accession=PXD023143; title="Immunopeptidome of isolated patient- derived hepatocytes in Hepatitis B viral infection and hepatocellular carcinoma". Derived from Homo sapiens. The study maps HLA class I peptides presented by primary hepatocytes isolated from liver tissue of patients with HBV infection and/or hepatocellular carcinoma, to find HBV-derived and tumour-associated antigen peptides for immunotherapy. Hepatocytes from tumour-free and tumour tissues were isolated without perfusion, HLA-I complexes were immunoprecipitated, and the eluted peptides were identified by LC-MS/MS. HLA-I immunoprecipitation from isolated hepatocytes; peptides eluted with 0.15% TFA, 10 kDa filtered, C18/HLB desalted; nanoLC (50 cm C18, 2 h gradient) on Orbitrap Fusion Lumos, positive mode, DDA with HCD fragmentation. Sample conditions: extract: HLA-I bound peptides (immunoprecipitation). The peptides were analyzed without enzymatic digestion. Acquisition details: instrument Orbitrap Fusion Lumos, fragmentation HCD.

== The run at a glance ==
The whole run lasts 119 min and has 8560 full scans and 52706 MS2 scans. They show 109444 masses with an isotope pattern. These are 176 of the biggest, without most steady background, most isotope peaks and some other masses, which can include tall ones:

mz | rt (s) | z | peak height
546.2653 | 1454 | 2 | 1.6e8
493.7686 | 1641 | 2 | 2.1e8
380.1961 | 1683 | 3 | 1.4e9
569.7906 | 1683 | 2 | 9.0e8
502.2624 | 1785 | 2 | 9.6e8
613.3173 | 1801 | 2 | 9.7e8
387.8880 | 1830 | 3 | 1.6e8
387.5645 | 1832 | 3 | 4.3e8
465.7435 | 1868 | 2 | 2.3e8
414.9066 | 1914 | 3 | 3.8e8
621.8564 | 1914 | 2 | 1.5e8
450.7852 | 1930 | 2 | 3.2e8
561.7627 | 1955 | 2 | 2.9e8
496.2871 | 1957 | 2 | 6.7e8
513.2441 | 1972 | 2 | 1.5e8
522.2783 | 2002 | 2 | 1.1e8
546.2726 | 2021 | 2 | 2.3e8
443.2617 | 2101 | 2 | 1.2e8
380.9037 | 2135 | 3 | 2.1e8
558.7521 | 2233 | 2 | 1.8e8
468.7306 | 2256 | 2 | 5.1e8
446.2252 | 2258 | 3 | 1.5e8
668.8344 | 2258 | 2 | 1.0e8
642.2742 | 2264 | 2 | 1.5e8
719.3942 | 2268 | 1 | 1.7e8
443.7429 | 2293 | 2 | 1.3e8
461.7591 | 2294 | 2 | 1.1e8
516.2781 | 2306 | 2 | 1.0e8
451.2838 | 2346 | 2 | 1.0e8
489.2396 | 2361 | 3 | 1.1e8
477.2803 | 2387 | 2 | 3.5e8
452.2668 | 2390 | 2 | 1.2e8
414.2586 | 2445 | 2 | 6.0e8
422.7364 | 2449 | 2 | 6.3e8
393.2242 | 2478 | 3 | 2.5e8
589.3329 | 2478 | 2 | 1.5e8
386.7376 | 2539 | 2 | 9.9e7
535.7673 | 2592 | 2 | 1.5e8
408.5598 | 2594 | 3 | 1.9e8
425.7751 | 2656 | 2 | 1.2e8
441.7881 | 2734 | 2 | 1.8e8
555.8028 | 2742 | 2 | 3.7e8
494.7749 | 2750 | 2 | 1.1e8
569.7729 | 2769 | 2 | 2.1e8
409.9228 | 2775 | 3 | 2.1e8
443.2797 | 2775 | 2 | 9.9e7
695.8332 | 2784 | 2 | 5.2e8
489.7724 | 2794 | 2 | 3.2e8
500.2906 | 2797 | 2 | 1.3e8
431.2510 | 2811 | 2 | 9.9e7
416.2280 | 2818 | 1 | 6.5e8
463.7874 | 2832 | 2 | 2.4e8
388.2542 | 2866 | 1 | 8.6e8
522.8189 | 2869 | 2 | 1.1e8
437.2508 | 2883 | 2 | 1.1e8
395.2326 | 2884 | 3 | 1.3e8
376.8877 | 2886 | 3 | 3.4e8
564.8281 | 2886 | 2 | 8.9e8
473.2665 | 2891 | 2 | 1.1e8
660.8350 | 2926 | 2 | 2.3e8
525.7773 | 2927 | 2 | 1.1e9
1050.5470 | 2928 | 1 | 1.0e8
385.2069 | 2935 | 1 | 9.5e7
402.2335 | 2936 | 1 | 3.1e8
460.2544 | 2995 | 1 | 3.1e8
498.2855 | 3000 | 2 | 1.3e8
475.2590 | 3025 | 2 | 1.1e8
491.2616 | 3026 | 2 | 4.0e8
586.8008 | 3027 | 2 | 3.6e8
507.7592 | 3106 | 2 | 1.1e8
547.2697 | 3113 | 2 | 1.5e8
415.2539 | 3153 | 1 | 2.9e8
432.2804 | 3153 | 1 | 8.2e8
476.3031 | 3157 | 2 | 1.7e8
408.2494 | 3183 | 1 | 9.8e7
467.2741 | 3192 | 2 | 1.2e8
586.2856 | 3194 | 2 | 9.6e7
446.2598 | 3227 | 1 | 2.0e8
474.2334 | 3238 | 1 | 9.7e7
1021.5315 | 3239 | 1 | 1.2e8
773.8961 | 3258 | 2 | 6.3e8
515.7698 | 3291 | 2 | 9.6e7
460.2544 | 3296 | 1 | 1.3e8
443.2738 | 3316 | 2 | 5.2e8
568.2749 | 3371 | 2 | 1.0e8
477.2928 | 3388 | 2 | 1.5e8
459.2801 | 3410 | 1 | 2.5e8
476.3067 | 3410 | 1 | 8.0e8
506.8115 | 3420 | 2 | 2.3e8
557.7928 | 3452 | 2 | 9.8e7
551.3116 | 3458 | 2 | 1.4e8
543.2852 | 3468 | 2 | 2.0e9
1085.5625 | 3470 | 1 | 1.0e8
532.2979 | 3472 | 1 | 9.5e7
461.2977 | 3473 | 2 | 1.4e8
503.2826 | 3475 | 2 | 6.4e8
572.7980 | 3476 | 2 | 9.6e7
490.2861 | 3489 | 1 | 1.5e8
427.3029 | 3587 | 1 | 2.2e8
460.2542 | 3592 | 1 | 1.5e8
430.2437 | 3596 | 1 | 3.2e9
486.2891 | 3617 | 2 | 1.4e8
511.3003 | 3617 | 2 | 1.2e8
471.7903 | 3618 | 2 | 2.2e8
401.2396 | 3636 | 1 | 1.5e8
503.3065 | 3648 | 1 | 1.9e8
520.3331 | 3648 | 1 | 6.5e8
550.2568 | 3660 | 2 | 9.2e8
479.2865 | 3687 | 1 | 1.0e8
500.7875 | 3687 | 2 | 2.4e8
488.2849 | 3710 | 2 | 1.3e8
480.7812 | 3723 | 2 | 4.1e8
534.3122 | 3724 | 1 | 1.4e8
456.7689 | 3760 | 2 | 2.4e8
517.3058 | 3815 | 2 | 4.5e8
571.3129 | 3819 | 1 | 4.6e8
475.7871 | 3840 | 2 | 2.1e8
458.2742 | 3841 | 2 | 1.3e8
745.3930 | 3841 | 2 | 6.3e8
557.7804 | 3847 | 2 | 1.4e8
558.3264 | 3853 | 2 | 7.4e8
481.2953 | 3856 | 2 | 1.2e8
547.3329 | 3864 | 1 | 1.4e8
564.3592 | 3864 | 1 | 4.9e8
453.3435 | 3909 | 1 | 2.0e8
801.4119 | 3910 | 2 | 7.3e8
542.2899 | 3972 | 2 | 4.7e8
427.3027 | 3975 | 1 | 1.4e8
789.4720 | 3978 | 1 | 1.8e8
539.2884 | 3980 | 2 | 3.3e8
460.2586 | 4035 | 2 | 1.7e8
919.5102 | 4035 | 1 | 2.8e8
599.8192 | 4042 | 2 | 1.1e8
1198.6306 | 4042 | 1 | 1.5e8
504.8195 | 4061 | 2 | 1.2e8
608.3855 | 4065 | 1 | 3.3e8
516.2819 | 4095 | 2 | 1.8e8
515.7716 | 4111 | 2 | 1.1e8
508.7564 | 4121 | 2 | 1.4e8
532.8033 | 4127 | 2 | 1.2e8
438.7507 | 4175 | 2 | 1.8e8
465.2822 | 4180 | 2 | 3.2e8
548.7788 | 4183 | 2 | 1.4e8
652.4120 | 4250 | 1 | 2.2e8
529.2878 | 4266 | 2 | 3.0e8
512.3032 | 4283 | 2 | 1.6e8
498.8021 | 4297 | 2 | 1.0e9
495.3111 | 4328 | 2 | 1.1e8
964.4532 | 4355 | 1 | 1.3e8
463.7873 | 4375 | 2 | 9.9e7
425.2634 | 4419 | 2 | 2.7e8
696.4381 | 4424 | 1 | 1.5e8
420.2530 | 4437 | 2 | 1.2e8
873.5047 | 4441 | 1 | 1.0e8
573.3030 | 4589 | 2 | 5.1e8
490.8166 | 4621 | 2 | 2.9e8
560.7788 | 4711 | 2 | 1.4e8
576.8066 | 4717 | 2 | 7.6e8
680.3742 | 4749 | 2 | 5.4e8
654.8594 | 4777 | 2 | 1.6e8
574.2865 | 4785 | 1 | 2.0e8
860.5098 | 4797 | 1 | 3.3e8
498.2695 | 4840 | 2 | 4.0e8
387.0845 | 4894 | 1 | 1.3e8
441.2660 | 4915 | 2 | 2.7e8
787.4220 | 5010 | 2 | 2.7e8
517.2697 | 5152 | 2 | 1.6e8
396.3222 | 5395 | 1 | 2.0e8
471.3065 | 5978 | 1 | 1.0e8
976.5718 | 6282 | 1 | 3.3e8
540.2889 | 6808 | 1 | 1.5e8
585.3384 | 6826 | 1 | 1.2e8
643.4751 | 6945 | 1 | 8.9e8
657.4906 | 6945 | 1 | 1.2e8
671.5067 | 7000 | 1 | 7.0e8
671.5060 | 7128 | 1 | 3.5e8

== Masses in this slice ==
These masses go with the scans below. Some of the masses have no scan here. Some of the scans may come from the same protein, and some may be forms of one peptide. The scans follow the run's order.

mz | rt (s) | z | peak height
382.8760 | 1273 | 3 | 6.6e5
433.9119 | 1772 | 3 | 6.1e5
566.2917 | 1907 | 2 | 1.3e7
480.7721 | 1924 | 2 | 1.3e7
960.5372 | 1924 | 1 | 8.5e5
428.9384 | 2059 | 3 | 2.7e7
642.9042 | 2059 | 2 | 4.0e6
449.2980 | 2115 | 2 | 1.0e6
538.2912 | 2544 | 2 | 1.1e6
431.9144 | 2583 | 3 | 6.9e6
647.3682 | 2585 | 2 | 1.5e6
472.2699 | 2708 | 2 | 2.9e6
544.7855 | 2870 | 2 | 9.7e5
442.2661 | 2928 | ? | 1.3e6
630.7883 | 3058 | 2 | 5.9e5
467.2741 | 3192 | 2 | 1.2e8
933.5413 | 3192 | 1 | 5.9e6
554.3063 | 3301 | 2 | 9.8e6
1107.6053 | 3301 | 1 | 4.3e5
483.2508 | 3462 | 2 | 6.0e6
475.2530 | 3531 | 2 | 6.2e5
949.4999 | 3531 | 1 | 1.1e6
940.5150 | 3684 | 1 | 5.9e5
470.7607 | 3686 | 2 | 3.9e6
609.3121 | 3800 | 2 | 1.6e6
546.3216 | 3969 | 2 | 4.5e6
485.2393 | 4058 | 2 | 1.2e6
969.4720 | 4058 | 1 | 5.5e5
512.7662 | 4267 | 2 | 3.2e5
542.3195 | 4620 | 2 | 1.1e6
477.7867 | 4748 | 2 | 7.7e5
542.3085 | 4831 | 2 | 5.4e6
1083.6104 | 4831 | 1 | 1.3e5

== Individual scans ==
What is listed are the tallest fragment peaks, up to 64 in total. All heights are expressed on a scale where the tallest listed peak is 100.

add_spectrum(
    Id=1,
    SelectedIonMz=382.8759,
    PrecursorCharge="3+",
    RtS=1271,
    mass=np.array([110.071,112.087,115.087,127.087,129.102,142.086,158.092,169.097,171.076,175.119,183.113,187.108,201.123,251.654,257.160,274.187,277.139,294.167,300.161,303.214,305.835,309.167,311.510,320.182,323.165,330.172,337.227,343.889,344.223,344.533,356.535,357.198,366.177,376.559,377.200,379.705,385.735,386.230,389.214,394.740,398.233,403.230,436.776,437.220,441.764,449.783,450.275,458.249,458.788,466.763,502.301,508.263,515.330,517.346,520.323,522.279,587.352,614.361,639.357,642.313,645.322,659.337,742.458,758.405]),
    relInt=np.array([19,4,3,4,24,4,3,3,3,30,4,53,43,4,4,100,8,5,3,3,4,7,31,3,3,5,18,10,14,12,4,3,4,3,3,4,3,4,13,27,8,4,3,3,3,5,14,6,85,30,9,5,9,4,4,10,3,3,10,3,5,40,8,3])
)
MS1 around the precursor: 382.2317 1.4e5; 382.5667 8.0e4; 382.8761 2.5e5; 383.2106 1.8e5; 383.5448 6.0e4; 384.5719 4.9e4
Interpreted peaks: 110.071 = imm(H), 112.087 = imm(R-NH3), 158.092 = y1-NH3, 175.119 = y1, 187.108 = a2, 251.654 = y4++, 257.160 = y2-NH3, 274.187 = y2, 294.167 = int. HR, 311.510 = y7+++, 320.182 = y5++, 323.165 = b5++, 344.533 = y8+++, 366.177 = int. HLD, 377.200 = p-NH3+++, 379.705 = b6++, 389.214 = y3, 398.233 = y6++, 437.220 = b7++, 458.249 = y7-NH3++, 466.763 = y7++, 502.301 = y4, 508.263 = b4, 522.279 = int. RHLD, 639.357 = y5, 645.322 = b5, 758.405 = b6
Ranking:
- DVHRHLDVR [99%]

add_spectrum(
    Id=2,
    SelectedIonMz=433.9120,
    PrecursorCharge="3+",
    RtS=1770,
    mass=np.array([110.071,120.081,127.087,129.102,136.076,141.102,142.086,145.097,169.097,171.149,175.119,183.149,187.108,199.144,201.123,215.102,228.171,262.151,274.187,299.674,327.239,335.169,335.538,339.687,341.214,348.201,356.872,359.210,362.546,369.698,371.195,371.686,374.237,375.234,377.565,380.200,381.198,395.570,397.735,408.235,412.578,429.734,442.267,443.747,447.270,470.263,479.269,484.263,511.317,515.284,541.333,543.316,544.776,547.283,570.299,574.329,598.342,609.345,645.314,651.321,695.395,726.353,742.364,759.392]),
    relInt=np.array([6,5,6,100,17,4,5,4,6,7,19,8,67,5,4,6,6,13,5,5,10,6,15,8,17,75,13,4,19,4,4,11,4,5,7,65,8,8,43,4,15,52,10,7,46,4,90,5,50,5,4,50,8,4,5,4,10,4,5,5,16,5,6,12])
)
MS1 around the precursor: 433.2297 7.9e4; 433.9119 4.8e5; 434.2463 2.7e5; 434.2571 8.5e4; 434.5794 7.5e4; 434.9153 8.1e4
Interpreted peaks: 175.119 = y1, 187.108 = a2, 215.102 = b2, 327.239 = int. VKV, 348.201 = y6-CH4SO++, 362.546 = y9+++, 371.195 = y6-H2O++, 371.686 = y6-NH3++, 380.200 = y6++, 395.570 = y10+++, 397.735 = y7-CH4SO++, 412.578 = p-CH4SO+++, 429.734 = y7++, 442.267 = b4, 447.270 = y8-CH4SO++, 470.263 = y8-H2O++, 479.269 = y8++, 511.317 = y9-CH4SO++, 541.333 = b5, 543.316 = y9++, 598.342 = y5-CH4SO, 645.314 = y5-NH3, 695.395 = y6-CH4SO, 742.364 = y6-NH3, 759.392 = y6
Ranking:
- DVKVVPPSM[Oxidation]RR [99%]

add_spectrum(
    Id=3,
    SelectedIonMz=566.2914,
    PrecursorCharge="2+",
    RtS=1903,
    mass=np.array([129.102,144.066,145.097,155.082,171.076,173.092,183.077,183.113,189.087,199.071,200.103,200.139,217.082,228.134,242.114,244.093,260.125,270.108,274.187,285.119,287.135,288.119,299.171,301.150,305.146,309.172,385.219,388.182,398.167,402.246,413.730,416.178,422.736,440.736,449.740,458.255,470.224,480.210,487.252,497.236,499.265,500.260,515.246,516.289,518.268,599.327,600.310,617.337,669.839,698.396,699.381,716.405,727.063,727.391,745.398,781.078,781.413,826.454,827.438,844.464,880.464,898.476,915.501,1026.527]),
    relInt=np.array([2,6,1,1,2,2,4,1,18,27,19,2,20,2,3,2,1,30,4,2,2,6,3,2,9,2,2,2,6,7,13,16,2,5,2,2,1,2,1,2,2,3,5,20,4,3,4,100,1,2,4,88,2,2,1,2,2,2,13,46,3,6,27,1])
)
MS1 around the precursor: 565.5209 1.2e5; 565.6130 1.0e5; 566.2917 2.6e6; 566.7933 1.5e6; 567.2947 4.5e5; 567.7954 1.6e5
Interpreted peaks: 145.097 = int. TA-CO, 155.082 = int. TA-H2O, 173.092 = int. TA, 189.087 = a2, 199.071 = b2-H2O, 200.103 = int. AQ, 200.139 = int. QV-CO, 217.082 = b2, 228.134 = int. QV, 260.125 = a3, 270.108 = b3-H2O, 274.187 = y2, 288.119 = b3, 299.171 = int. AQV, 301.150 = int. TAQ, 309.172 = y5++, 385.219 = y3-NH3, 388.182 = a4, 398.167 = b4-H2O, 402.246 = y3, 413.730 = y7-H2O++, 416.178 = b4, 422.736 = y7++, 449.740 = y8-NH3++, 458.255 = y8++, 487.252 = a5, 497.236 = b5-H2O, 499.265 = y4-NH3, 500.260 = y9-NH3++, 515.246 = b5, 516.289 = y4, 599.327 = y5-H2O, 600.310 = y5-NH3, 617.337 = y5, 698.396 = y6-H2O, 699.381 = y6-NH3, 716.405 = y6, 826.454 = y7-H2O, 827.438 = y7-NH3, 844.464 = y7, 898.476 = y8-NH3, 915.501 = y8
Ranking:
- DTAQVTNQRV [99%]

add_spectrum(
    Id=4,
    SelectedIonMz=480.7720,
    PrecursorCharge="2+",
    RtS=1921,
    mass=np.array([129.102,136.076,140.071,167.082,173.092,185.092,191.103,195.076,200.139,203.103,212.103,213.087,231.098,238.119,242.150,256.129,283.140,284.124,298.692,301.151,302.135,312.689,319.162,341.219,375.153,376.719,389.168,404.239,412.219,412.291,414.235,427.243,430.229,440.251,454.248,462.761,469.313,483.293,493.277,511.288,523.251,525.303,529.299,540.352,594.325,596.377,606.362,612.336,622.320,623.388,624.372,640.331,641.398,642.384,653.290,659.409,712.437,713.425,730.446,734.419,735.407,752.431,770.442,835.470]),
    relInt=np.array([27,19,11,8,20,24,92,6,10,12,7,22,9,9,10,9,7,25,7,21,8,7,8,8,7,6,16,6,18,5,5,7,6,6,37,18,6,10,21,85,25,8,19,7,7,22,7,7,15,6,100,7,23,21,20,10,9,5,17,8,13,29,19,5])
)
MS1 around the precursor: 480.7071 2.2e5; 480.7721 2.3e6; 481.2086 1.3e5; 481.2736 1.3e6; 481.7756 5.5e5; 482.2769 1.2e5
Interpreted peaks: 173.092 = y2-H2O, 191.103 = y2, 200.139 = int. AK, 203.103 = a2, 213.087 = b2-H2O, 231.098 = b2, 242.150 = int. IQ, 284.124 = b3-H2O, 301.151 = y3-H2O, 302.135 = b3, 312.689 = b6-H2O++, 319.162 = y3, 341.219 = int. VIQ, 376.719 = b7-H2O++, 412.219 = b4-H2O, 412.291 = int. AKVI, 414.235 = y4-H2O, 427.243 = b8-H2O++, 430.229 = b4, 469.313 = int. KVIQ, 511.288 = b5-H2O, 529.299 = b5, 624.372 = b6-H2O, 641.398 = y6-H2O, 642.384 = b6, 659.409 = y6, 712.437 = y7-H2O, 713.425 = y7-NH3, 730.446 = y7, 752.431 = b7-H2O, 770.442 = b7
Ranking:
- ETAKVIQTA [99%]

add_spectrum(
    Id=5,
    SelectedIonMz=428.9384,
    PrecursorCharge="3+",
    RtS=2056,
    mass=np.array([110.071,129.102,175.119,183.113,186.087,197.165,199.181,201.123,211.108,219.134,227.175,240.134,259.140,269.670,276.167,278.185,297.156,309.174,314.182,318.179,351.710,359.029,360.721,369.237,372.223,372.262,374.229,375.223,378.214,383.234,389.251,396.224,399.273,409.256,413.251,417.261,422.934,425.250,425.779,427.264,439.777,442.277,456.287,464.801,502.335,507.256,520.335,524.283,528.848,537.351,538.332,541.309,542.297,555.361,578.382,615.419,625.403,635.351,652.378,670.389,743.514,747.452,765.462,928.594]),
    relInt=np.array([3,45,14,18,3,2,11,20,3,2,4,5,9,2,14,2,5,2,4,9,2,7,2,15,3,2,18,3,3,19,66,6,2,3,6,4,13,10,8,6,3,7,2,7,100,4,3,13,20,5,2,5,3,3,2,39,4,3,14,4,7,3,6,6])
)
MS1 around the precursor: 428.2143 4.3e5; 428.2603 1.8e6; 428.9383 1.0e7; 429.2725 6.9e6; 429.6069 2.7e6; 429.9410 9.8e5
Interpreted peaks: 175.119 = y1, 186.087 = int. GQ, 199.181 = int. LI-CO, 201.123 = a2, 211.108 = b2-H2O, 227.175 = int. LI, 259.140 = y2-NH3, 276.167 = y2, 314.182 = int. KGQ, 372.223 = y3-NH3, 372.262 = y6++, 383.234 = b7-H2O++, 389.251 = y3, 396.224 = b4-H2O, 413.251 = int. VKGQ, 422.934 = p-H2O+++, 427.264 = int. GQKL, 439.777 = b8-H2O++, 442.277 = int. KGQK, 456.287 = y8-NH3++, 464.801 = y8++, 502.335 = y4, 520.335 = y9-NH3++, 524.283 = b5-H2O, 528.848 = y9++, 542.297 = b5, 578.382 = y10++, 615.419 = y5, 652.378 = b6-H2O, 670.389 = b6, 743.514 = y6, 765.462 = b7-H2O, 928.594 = y8
Ranking:
- EVKGQKLIITR [99%]

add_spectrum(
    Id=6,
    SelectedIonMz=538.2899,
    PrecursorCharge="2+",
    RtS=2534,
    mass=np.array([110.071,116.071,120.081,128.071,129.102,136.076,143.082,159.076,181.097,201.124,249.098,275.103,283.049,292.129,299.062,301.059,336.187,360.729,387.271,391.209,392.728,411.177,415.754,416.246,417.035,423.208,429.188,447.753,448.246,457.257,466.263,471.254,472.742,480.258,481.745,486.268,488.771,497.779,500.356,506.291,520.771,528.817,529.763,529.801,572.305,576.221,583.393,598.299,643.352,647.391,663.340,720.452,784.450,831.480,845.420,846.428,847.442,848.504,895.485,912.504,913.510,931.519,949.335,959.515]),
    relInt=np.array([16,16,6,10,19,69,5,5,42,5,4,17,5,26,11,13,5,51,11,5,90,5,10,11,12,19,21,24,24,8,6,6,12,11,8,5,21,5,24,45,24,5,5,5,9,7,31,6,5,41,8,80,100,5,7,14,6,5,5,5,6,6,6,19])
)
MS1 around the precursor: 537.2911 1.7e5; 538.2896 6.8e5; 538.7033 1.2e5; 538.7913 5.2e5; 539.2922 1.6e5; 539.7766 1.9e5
Interpreted peaks: 110.071 = imm(H), 136.076 = imm(Y), 275.103 = b2-NH3, 292.129 = b2, 360.729 = y6-CH4SO++, 387.271 = y3, 392.728 = y6++, 411.177 = b3-H2O, 423.208 = b6++, 429.188 = b3, 448.246 = y7-NH3++, 472.742 = b7++, 500.356 = y4, 506.291 = p-CH4SO++, 576.221 = b4, 583.393 = y5-CH4SO, 647.391 = y5, 720.452 = y6-CH4SO, 784.450 = y6, 895.485 = y7-NH3, 912.504 = y7
Ranking:
- YQHM[Oxidation]LRVI [99%]

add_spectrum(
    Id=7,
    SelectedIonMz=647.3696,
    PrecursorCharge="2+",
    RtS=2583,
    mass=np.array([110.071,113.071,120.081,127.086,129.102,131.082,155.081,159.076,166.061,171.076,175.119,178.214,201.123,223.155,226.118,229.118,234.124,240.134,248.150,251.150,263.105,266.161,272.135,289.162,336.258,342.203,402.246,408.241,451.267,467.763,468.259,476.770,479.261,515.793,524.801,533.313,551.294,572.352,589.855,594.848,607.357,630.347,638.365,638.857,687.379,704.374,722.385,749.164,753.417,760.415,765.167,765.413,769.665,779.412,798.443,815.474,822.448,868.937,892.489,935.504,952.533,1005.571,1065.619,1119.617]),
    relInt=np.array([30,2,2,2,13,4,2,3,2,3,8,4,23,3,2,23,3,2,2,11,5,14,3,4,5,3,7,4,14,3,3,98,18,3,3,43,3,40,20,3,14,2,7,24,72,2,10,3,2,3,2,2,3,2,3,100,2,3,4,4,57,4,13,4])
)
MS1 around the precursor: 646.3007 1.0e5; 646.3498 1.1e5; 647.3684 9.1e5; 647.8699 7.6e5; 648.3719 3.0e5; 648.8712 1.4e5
Interpreted peaks: 110.071 = imm(H), 175.119 = y1, 201.123 = a2, 223.155 = int. LH-CO, 229.118 = b2, 251.150 = int. LH, 266.161 = int. HK, 272.135 = y2-NH3, 289.162 = y2, 342.203 = b3, 402.246 = y3, 408.241 = y7++, 451.267 = a4, 467.763 = y8-H2O++, 468.259 = y8-NH3++, 476.770 = y8++, 479.261 = b4, 524.801 = y9-NH3++, 533.313 = y9++, 572.352 = y5, 589.855 = y10++, 607.357 = b5, 638.365 = p-H2O++, 638.857 = p-NH3++, 687.379 = y6, 704.374 = b6-H2O, 722.385 = b6, 779.412 = b7, 798.443 = y7-NH3, 815.474 = y7, 892.489 = b8, 935.504 = y8-NH3, 952.533 = y8, 1005.571 = b9, 1065.619 = y9, 1119.617 = b10
Ranking:
- DILHKDGIINR [99%]

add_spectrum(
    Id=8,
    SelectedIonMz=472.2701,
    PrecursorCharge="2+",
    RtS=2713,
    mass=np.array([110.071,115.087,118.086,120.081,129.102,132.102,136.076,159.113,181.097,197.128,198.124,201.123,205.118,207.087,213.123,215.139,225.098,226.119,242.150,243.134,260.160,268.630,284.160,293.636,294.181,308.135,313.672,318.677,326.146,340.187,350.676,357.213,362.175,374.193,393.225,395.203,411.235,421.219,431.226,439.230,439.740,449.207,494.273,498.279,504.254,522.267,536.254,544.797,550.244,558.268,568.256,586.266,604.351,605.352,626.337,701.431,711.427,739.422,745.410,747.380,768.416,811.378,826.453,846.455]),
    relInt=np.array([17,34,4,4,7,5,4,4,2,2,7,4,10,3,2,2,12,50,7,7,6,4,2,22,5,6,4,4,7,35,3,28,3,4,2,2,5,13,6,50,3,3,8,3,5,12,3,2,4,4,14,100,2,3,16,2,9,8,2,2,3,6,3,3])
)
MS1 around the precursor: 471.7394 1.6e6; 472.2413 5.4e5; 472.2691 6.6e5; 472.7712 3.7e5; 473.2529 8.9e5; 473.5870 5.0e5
Interpreted peaks: 118.086 = y1, 205.118 = y2, 225.098 = b2-H2O, 313.672 = b5++, 498.279 = b4, 626.337 = b5, 701.431 = y6, 711.427 = a6, 739.422 = b6, 826.453 = b7
Ranking:
- NQRVQISV [90%]

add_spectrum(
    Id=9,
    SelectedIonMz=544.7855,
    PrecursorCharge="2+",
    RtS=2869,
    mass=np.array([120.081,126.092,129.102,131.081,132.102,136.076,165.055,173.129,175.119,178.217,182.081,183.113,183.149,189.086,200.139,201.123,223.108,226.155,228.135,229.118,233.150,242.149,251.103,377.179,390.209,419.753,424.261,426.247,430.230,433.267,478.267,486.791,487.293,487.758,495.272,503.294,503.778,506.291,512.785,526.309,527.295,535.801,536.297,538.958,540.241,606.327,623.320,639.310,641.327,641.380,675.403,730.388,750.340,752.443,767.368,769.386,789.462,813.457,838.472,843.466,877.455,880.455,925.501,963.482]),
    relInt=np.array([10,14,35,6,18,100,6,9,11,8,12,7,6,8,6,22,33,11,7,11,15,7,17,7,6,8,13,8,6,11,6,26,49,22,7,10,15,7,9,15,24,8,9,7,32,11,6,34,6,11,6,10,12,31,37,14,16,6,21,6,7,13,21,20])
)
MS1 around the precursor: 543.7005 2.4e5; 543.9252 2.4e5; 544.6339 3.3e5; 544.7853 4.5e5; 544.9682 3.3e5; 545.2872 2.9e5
Interpreted peaks: 132.102 = y1, 136.076 = imm(Y), 223.108 = a2, 233.150 = y2, 251.103 = b2, 430.230 = y4-H2O, 478.267 = int. SYKV, 623.320 = b5-H2O, 641.327 = b5, 675.403 = y6, 769.386 = b6, 838.472 = y7, 925.501 = y8
Ranking:
- YSYKVQSTI [99%]

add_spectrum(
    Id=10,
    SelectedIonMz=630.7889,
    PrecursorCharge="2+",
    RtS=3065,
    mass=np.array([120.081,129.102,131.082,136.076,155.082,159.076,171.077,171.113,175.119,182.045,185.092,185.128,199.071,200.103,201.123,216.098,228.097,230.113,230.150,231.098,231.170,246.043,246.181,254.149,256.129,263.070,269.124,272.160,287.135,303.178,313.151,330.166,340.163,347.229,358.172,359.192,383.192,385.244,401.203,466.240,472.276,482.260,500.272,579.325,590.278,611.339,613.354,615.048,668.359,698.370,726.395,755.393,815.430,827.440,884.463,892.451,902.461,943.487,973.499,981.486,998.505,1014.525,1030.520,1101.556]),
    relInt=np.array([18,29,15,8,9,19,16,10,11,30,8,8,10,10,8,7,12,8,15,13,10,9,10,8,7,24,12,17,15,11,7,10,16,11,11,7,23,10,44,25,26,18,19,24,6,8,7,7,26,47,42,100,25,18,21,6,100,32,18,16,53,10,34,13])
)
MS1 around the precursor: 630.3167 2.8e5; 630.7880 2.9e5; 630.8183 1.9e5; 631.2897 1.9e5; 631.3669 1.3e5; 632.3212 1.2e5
Interpreted peaks: 120.081 = imm(F), 136.076 = imm(Y), 175.119 = y1, 199.071 = b2-CH4SO, 263.070 = b2, 303.178 = y2, 466.240 = y3, 579.325 = y4, 726.395 = y5, 827.440 = y6, 884.463 = y7, 981.486 = y8-NH3, 998.505 = y8
Ranking:
- DM[Oxidation]NGTFLYQR [99%]

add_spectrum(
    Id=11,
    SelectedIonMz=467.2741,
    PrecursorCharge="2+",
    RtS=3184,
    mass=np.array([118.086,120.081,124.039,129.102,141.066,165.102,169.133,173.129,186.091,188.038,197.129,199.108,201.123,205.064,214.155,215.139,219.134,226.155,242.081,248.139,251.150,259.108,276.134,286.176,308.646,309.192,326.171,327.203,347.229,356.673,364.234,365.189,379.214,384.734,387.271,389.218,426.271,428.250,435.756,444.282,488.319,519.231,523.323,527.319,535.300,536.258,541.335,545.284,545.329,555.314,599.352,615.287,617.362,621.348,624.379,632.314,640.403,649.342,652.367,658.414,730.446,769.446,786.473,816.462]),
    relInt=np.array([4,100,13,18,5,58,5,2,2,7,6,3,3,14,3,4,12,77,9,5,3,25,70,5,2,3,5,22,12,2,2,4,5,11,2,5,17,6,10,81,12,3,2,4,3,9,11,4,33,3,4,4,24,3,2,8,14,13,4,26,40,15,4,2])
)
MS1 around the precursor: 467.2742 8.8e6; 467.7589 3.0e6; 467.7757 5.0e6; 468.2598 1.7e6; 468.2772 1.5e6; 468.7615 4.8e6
Interpreted peaks: 118.086 = y1, 120.081 = imm(F), 197.129 = int. IT-H2O, 199.108 = int. TP, 201.123 = y2-H2O, 215.139 = int. IT, 219.134 = y2, 226.155 = int. PK, 248.139 = a2, 259.108 = b2-NH3, 276.134 = b2, 309.192 = int. TPK-H2O, 327.203 = int. TPK, 347.229 = y3, 384.734 = y7-H2O++, 389.218 = b3, 426.271 = y4-H2O, 428.250 = int. TPKT, 444.282 = y4, 527.319 = y5-H2O, 545.329 = y5, 640.403 = y6-H2O, 658.414 = y6, 769.446 = y7-NH3, 786.473 = y7, 816.462 = b7
Ranking:
- FQITPKTV [99%]

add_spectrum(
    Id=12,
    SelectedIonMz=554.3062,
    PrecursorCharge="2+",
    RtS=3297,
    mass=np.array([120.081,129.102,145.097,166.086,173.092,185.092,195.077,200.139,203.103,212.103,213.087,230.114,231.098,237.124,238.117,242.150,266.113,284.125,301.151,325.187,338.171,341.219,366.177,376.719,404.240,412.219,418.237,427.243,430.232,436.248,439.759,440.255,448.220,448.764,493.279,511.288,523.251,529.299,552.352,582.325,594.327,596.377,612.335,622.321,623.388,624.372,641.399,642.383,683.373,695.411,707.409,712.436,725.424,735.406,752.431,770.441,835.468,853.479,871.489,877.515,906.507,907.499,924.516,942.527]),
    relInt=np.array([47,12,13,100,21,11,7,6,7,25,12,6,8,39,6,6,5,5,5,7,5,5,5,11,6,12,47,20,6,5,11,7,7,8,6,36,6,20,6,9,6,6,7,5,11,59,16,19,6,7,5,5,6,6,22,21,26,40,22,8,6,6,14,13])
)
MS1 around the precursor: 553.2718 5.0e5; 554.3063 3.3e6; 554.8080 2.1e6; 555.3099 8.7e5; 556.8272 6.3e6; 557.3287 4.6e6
Relative to scan 4, this peptide measures about 147.07 Da heavier. The peaks in common include scan 4's b2, b4, b5, b6 and b7. Shifted by that mass: scan 4's y2 to 338.171 (y3 here), y7 to 877.515 (y8 here).
Interpreted peaks: 120.081 = imm(F), 145.097 = int. TA-CO, 166.086 = y1, 173.092 = int. TA, 200.139 = int. AK, 203.103 = a2, 212.103 = int. QT-H2O, 213.087 = b2-H2O, 230.114 = int. QT, 231.098 = b2, 237.124 = y2, 242.150 = int. IQ, 284.125 = b3-H2O, 301.151 = int. QTA, 338.171 = y3, 341.219 = int. VIQ, 376.719 = b7-H2O++, 412.219 = b4-H2O, 427.243 = b8-H2O++, 430.232 = b4, 436.248 = b8++, 448.220 = y4-H2O, 511.288 = b5-H2O, 529.299 = b5, 624.372 = b6-H2O, 642.383 = b6, 752.431 = b7-H2O, 770.441 = b7, 853.479 = b8-H2O, 871.489 = b8, 877.515 = y8, 924.516 = b9-H2O, 942.527 = b9
Ranking:
- ETAKVIQTAF [99%]

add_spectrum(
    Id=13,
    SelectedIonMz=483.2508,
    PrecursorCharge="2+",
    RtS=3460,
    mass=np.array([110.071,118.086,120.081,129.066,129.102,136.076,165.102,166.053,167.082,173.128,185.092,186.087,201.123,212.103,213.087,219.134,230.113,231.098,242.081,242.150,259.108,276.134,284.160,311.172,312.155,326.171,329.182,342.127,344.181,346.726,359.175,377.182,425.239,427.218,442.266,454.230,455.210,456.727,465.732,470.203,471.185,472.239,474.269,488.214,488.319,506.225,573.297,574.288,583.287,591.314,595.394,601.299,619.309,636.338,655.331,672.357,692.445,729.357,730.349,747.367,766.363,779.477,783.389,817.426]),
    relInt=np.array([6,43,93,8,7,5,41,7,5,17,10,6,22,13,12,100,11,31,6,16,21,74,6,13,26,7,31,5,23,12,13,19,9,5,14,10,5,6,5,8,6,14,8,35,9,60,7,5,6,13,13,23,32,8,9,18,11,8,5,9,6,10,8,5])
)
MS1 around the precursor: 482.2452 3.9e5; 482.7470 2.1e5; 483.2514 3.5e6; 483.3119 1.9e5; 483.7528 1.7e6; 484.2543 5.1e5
Interpreted peaks: 118.086 = y1, 120.081 = imm(F), 201.123 = y2-H2O, 212.103 = int. QT-H2O, 213.087 = int. TE-H2O, 219.134 = y2, 230.113 = int. QT, 231.098 = int. TE, 242.150 = int. IQ, 259.108 = b2-NH3, 276.134 = b2, 326.171 = int. TEI-H2O, 329.182 = y3-H2O, 344.181 = int. TEI, 359.175 = b3-H2O, 377.182 = b3, 442.266 = y4-H2O, 472.239 = int. QTEI, 488.214 = b4-H2O, 506.225 = b4, 591.314 = a5, 601.299 = b5-H2O, 619.309 = b5, 672.357 = y6-H2O, 729.357 = b6-H2O, 747.367 = b6
Ranking:
- FQTEIQTV [99%]

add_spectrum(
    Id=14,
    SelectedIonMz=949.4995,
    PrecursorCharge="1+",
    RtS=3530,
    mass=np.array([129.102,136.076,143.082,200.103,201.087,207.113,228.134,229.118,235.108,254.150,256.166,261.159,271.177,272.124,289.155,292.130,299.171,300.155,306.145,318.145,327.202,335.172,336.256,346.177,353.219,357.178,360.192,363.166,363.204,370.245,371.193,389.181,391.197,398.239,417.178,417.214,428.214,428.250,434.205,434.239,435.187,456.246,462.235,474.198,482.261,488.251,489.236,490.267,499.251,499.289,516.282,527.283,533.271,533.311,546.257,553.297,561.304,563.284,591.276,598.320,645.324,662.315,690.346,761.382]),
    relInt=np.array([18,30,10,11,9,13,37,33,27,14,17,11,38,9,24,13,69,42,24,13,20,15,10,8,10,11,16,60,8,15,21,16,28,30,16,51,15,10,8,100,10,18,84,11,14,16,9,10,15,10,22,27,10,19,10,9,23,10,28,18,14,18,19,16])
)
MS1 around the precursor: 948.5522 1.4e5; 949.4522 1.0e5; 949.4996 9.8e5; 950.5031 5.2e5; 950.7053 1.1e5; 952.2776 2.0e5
Interpreted peaks: 136.076 = imm(Y), 200.103 = int. AAG, 207.113 = a2, 228.134 = int. AGV, 235.108 = b2, 256.166 = int. GVV, 272.124 = int. EAA, 299.171 = int. AAGV, 300.155 = int. VEA, 306.145 = b3, 327.202 = int. AGVV, 335.172 = a4, 363.166 = b4, 371.193 = y4-H2O, 434.239 = a5, 462.235 = b5, 533.311 = a6, 561.304 = b6, 690.346 = b7, 761.382 = b8
Ranking:
- YAAGVVEAAV [95%]

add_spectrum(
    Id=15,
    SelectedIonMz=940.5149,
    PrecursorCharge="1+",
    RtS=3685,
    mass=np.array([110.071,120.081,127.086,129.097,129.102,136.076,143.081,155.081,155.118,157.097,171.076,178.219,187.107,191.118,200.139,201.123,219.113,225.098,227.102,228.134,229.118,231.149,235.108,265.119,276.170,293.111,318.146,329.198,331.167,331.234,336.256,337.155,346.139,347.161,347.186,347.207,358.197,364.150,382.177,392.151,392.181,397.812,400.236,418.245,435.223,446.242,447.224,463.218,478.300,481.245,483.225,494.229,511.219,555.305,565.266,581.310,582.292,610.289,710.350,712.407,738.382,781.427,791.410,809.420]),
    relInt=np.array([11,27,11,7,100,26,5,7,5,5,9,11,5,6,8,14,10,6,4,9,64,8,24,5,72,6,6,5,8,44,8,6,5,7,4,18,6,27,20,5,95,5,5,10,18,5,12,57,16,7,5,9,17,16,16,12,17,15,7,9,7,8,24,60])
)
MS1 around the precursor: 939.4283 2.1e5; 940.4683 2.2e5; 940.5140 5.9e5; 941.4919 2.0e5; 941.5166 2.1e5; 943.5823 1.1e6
Interpreted peaks: 120.081 = imm(F), 136.076 = imm(Y), 191.118 = int. AF-CO, 200.139 = int. KA, 201.123 = a2, 219.113 = int. AF, 229.118 = b2, 235.108 = int. YA, 265.119 = int. EY-CO, 276.170 = int. FK, 293.111 = int. EY, 331.234 = y3, 346.139 = int. EYA-H2O, 347.207 = int. AFK, 364.150 = int. EYA, 382.177 = int. YAF, 392.181 = b3, 418.245 = int. AFKA, 435.223 = a4, 463.218 = b4, 478.300 = y4, 511.219 = int. EYAF, 582.292 = a5, 610.289 = b5, 712.407 = y6, 738.382 = b6, 781.427 = a7, 791.410 = b7-H2O, 809.420 = b7
Ranking:
- VEYAFKAI [98%]

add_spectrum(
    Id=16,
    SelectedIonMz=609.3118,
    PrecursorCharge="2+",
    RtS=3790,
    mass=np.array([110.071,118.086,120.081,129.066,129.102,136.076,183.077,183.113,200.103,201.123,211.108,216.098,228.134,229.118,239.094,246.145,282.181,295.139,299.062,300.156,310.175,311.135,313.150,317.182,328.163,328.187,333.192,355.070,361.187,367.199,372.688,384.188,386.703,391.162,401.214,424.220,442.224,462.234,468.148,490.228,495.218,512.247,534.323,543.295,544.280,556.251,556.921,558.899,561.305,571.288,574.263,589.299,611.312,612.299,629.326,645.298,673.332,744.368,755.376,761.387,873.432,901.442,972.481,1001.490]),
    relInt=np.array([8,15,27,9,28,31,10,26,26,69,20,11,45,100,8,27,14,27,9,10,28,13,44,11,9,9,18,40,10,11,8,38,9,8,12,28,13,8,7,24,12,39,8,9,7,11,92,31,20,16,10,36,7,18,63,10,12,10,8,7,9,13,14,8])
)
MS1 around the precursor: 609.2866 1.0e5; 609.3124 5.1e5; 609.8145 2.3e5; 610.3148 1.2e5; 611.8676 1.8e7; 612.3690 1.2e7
Interpreted peaks: 118.086 = y1, 120.081 = imm(F), 200.103 = int. QA, 201.123 = a2, 211.108 = b2-H2O, 216.098 = int. SQ, 228.134 = y2-H2O, 229.118 = b2, 246.145 = y2, 295.139 = int. PSQ-H2O, 300.156 = y3-NH3, 310.175 = b3-H2O, 313.150 = int. PSQ, 317.182 = y3, 328.163 = int. QAQ, 328.187 = b3, 361.187 = int. VGGF, 367.199 = b4-H2O, 384.188 = int. PSQA, 424.220 = b5-H2O, 512.247 = int. PSQAQ, 561.305 = a6, 571.288 = b6-H2O, 589.299 = b6, 611.312 = y6-H2O, 612.299 = y6-NH3, 629.326 = y6, 755.376 = b8-H2O, 901.442 = b9, 972.481 = b10
Ranking:
- EVVGGFPSQAQV [99%]

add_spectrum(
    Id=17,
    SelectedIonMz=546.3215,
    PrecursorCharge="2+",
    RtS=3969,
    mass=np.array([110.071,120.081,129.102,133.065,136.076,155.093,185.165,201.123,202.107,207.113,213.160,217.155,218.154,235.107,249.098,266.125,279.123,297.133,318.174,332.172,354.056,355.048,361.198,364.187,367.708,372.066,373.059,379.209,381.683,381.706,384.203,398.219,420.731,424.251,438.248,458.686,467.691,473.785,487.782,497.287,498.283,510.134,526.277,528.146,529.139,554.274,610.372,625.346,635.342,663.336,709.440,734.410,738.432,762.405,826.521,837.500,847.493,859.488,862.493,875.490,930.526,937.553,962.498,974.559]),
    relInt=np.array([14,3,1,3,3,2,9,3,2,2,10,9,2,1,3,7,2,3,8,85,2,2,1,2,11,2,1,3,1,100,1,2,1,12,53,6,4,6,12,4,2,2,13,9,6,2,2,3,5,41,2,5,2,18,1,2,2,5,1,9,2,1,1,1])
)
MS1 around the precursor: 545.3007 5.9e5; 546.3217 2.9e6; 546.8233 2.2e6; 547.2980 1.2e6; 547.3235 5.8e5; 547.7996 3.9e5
Interpreted peaks: 110.071 = imm(H), 120.081 = imm(F), 185.165 = int. VL-CO, 213.160 = int. VL, 217.155 = y2, 249.098 = b2-NH3, 266.125 = b2, 332.172 = b5++, 361.198 = b3-H2O, 379.209 = b3, 381.706 = b6++, 384.203 = int. FHV, 398.219 = int. IFH, 438.248 = b7++, 487.782 = b8++, 497.287 = int. IFHV, 498.283 = a4, 526.277 = b4, 635.342 = a5, 663.336 = b5, 734.410 = a6, 762.405 = b6, 826.521 = y7, 847.493 = a7, 875.490 = b7, 937.553 = y8-NH3, 974.559 = b8
Ranking:
- HQIFHVLVV [99%]

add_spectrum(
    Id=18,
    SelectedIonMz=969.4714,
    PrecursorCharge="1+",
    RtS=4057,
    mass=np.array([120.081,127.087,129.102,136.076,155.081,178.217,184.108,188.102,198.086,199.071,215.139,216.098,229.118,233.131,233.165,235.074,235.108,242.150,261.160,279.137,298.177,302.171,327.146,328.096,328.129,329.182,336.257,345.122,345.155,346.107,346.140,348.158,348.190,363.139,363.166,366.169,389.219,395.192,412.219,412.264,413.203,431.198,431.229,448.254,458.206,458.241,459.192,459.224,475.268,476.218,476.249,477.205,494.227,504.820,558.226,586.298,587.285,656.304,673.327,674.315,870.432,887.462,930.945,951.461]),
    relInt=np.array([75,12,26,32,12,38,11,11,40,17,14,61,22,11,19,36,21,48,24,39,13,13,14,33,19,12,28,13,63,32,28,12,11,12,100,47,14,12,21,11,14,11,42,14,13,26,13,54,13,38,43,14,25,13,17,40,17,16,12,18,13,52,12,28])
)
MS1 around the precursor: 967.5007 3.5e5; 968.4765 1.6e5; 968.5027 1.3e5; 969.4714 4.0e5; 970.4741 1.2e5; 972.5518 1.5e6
Interpreted peaks: 120.081 = imm(F), 188.102 = a2, 215.139 = y2-CH4SO, 216.098 = b2, 279.137 = y2, 302.171 = y3-CH4SO, 329.182 = int. LQS, 348.158 = y3-H2O, 348.190 = int. SFL, 363.166 = b3, 366.169 = y3, 389.219 = int. FLQ, 448.254 = a4, 458.241 = b4-H2O, 459.224 = b4-NH3, 476.218 = y4-H2O, 476.249 = b4, 477.205 = y4-NH3, 494.227 = y4, 586.298 = b5-H2O, 587.285 = b5-NH3, 673.327 = b6-H2O, 674.315 = b6-NH3, 951.461 = p-H2O
Ranking:
- QSFLQSM[Oxidation]I [98%]

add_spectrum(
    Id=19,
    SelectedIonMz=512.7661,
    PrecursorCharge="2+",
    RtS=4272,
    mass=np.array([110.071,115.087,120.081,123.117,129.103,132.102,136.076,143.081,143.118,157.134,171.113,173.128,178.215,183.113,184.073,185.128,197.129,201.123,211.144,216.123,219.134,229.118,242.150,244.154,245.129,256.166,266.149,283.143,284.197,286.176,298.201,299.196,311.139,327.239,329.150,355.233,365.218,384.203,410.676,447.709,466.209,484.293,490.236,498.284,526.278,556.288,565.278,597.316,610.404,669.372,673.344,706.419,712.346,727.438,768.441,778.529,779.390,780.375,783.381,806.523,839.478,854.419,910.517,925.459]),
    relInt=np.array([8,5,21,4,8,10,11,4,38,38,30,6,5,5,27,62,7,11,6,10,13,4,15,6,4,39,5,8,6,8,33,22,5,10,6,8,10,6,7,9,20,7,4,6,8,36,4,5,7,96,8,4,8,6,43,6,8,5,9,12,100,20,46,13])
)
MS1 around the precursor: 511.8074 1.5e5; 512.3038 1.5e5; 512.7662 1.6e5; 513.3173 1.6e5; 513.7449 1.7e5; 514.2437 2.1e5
Interpreted peaks: 110.071 = imm(H), 120.081 = imm(F), 136.076 = imm(Y), 143.118 = a2, 171.113 = b2, 242.150 = b3, 283.143 = y4++, 311.139 = y2-H2O, 329.150 = y2, 384.203 = int. FVH, 466.209 = y3, 565.278 = y4, 712.346 = y5, 783.381 = y6, 854.419 = y7, 925.459 = y8
Ranking:
- VAAAFVHFY [99%]
Likely also present: IAAVIARFY, 2+, precursor 512.30. Ions: 185.128 = b2, 256.166 = b3, 355.233 = b4, 556.288 = y4, 669.372 = y5, 768.441 = y6, 839.478 = y7, 910.517 = y8

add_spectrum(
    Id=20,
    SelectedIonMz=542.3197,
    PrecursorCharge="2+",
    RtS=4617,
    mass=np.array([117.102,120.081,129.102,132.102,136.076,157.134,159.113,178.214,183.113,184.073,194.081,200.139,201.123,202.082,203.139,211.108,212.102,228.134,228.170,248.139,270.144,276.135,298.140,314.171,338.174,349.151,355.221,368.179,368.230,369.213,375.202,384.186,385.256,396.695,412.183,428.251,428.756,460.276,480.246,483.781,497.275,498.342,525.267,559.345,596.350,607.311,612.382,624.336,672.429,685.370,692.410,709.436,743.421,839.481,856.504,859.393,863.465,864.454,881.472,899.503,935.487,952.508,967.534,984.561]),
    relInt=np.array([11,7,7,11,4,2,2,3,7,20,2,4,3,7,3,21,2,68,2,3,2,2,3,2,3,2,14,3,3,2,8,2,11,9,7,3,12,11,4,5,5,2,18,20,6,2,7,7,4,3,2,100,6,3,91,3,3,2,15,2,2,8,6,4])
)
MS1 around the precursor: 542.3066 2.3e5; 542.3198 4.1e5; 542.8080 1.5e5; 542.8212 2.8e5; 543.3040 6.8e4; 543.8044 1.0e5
Interpreted peaks: 120.081 = imm(F), 132.102 = y1, 200.139 = a2, 211.108 = b2-NH3, 212.102 = int. PN, 228.134 = b2, 248.139 = int. QF-CO, 276.135 = int. QF, 355.221 = y6++, 368.230 = y3-NH3, 375.202 = b3, 385.256 = y3, 428.756 = y7++, 498.342 = y4, 612.382 = y5, 692.410 = y6-NH3, 709.436 = y6, 839.481 = y7-NH3, 856.504 = y7, 967.534 = y8-NH3, 984.561 = y8
Ranking:
- VQFPNLPRI [99%]

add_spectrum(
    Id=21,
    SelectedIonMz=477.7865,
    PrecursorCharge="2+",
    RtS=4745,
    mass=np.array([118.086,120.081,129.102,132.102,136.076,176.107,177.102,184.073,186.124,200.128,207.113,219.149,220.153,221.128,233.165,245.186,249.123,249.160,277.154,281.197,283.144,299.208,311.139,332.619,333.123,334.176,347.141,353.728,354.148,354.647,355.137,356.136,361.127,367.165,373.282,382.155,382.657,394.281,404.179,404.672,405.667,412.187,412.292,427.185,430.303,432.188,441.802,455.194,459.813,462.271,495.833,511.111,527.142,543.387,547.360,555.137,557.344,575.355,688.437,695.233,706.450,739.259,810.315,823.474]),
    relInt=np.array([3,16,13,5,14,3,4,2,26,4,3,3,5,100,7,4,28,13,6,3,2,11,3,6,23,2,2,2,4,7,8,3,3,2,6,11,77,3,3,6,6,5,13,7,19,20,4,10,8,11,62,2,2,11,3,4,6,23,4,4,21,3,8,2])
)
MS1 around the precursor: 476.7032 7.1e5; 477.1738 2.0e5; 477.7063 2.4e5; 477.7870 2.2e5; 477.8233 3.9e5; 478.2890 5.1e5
Interpreted peaks: 120.081 = imm(F), 132.102 = y1, 136.076 = imm(Y), 221.128 = a2, 245.186 = y2, 249.123 = b2, 299.208 = int. IGK, 334.176 = int. YIG, 353.728 = y6++, 373.282 = y3, 412.187 = b3, 412.292 = y4-H2O, 430.303 = y4, 462.271 = int. YIGK, 543.387 = y5, 706.450 = y6, 823.474 = b7
Ranking:
- TFYIGKLI [99%]

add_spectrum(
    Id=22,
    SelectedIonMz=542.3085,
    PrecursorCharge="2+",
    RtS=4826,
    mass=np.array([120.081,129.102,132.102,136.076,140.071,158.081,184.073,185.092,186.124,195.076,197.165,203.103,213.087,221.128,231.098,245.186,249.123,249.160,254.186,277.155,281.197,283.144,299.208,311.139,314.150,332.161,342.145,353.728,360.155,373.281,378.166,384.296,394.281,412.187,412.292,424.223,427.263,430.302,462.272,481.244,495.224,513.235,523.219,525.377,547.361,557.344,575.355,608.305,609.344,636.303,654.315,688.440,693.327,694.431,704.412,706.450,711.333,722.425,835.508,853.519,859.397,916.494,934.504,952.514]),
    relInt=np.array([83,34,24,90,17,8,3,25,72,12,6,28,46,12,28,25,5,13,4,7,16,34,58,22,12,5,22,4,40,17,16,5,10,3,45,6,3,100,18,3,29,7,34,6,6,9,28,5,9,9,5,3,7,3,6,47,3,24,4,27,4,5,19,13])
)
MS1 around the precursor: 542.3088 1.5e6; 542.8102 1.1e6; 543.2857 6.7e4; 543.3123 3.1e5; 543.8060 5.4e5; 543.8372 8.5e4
Relative to scan 21, this peptide measures about 129.04 Da heavier. Shared peaks include scan 21's y1, y2, y3, y4, y6 and y6++. Shifted by that mass: that scan's b2 to 378.166 (b3 here), b7 to 952.514 (b8 here).
Interpreted peaks: 120.081 = imm(F), 132.102 = y1, 136.076 = imm(Y), 186.124 = int. GK, 203.103 = a2, 213.087 = b2-H2O, 221.128 = int. TF-CO, 231.098 = b2, 245.186 = y2, 249.123 = int. TF, 249.160 = int. YI-CO, 277.155 = int. YI, 283.144 = int. FY-CO, 299.208 = int. IGK, 311.139 = int. FY, 353.728 = y6++, 360.155 = b3-H2O, 373.281 = y3, 378.166 = b3, 412.187 = int. TFY, 412.292 = y4-H2O, 424.223 = int. FYI, 427.263 = y7++, 430.302 = y4, 462.272 = int. YIGK, 481.244 = int. FYIG, 523.219 = b4-H2O, 636.303 = b5-H2O, 654.315 = b5, 693.327 = b6-H2O, 706.450 = y6, 711.333 = b6, 853.519 = y7, 934.504 = b8-H2O, 952.514 = b8
Ranking:
- ETFYIGKLI [99%]

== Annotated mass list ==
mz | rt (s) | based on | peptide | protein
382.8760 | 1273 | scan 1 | DVHRHLDVR | COASY
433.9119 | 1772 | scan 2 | DVKVVPPSM[Oxidation]RR | NHSL1
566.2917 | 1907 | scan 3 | DTAQVTNQRV | ITIH2
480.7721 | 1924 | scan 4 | ETAKVIQTA | CETP
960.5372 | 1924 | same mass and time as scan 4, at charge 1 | ETAKVIQTA | CETP
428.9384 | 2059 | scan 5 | EVKGQKLIITR | ITIH2
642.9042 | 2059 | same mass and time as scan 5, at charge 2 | EVKGQKLIITR | ITIH2
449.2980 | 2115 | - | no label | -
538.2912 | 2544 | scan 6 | YQHM[Oxidation]LRVI | PLBD2
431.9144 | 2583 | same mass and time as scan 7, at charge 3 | DILHKDGIINR | COASY
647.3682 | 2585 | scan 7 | DILHKDGIINR | COASY
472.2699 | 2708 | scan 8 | NQRVQISV | ITIH2
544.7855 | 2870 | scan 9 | YSYKVQSTI | ITIH2
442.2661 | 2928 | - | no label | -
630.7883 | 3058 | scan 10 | DM[Oxidation]NGTFLYQR | NHSL1
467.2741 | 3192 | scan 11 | FQITPKTV | CETP
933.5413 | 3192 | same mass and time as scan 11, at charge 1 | FQITPKTV | CETP
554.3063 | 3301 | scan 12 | ETAKVIQTAF | CETP
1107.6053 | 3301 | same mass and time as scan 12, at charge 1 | ETAKVIQTAF | CETP
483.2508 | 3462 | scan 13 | FQTEIQTV | DARS1
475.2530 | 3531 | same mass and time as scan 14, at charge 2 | YAAGVVEAAV | PLBD2
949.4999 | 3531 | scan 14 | YAAGVVEAAV | PLBD2
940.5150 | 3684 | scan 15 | VEYAFKAI | PSMA6
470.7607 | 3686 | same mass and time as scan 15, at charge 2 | VEYAFKAI | PSMA6
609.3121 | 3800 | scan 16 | EVVGGFPSQAQV | CETP
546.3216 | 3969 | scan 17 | HQIFHVLVV | ADIPOR1
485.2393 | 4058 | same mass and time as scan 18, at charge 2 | QSFLQSM[Oxidation]I | CETP
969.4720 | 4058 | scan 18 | QSFLQSM[Oxidation]I | CETP
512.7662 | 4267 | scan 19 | VAAAFVHFY | ADIPOR1
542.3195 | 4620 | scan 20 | VQFPNLPRI | DDI2
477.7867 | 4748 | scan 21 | TFYIGKLI | SUPT6H
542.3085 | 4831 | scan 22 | ETFYIGKLI | SUPT6H
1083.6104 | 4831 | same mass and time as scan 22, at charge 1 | ETFYIGKLI | SUPT6H

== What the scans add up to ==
- Scans 1 and 7: 2 peptides of Bifunctional coenzyme A synthase (COASY, Q13057). These scans cover residues 76-84 and 413-423 of its 564 residues.
- Scans 2 and 10: 2 peptides of NHS-like protein 1 (NHSL1, Q5SYE7). These scans cover residues 272-282 and 353-362 of its 1610 residues.
- Scans 3, 5, 8 and 9: 4 peptides of Inter-alpha-trypsin inhibitor heavy chain H2 (ITIH2, P19823). These scans cover residues 73-81, 795-808 and 888-898 of its 946 residues.
- Scans 4, 11, 12, 16 and 18: 5 peptides of Cholesteryl ester transfer protein (CETP, P11597). These scans cover residues 43-52, 327-338, 404-411 and 423-430 of its 493 residues.
- Scans 6 and 14: 2 peptides of Putative phospholipase B-like 2 (PLBD2, Q8NHP8). These scans cover residues 116-125 and 267-274 of its 589 residues.
- Scans 17 and 19: 2 peptides of Adiponectin receptor protein 1 (ADIPOR1, Q96A54). These scans cover residues 337-353 of its 375 residues.
- Scans 21 and 22: 2 peptides of Transcription elongation factor SPT6 (SUPT6H, Q7KZ85). These scans cover residues 1159-1167 of its 1726 residues.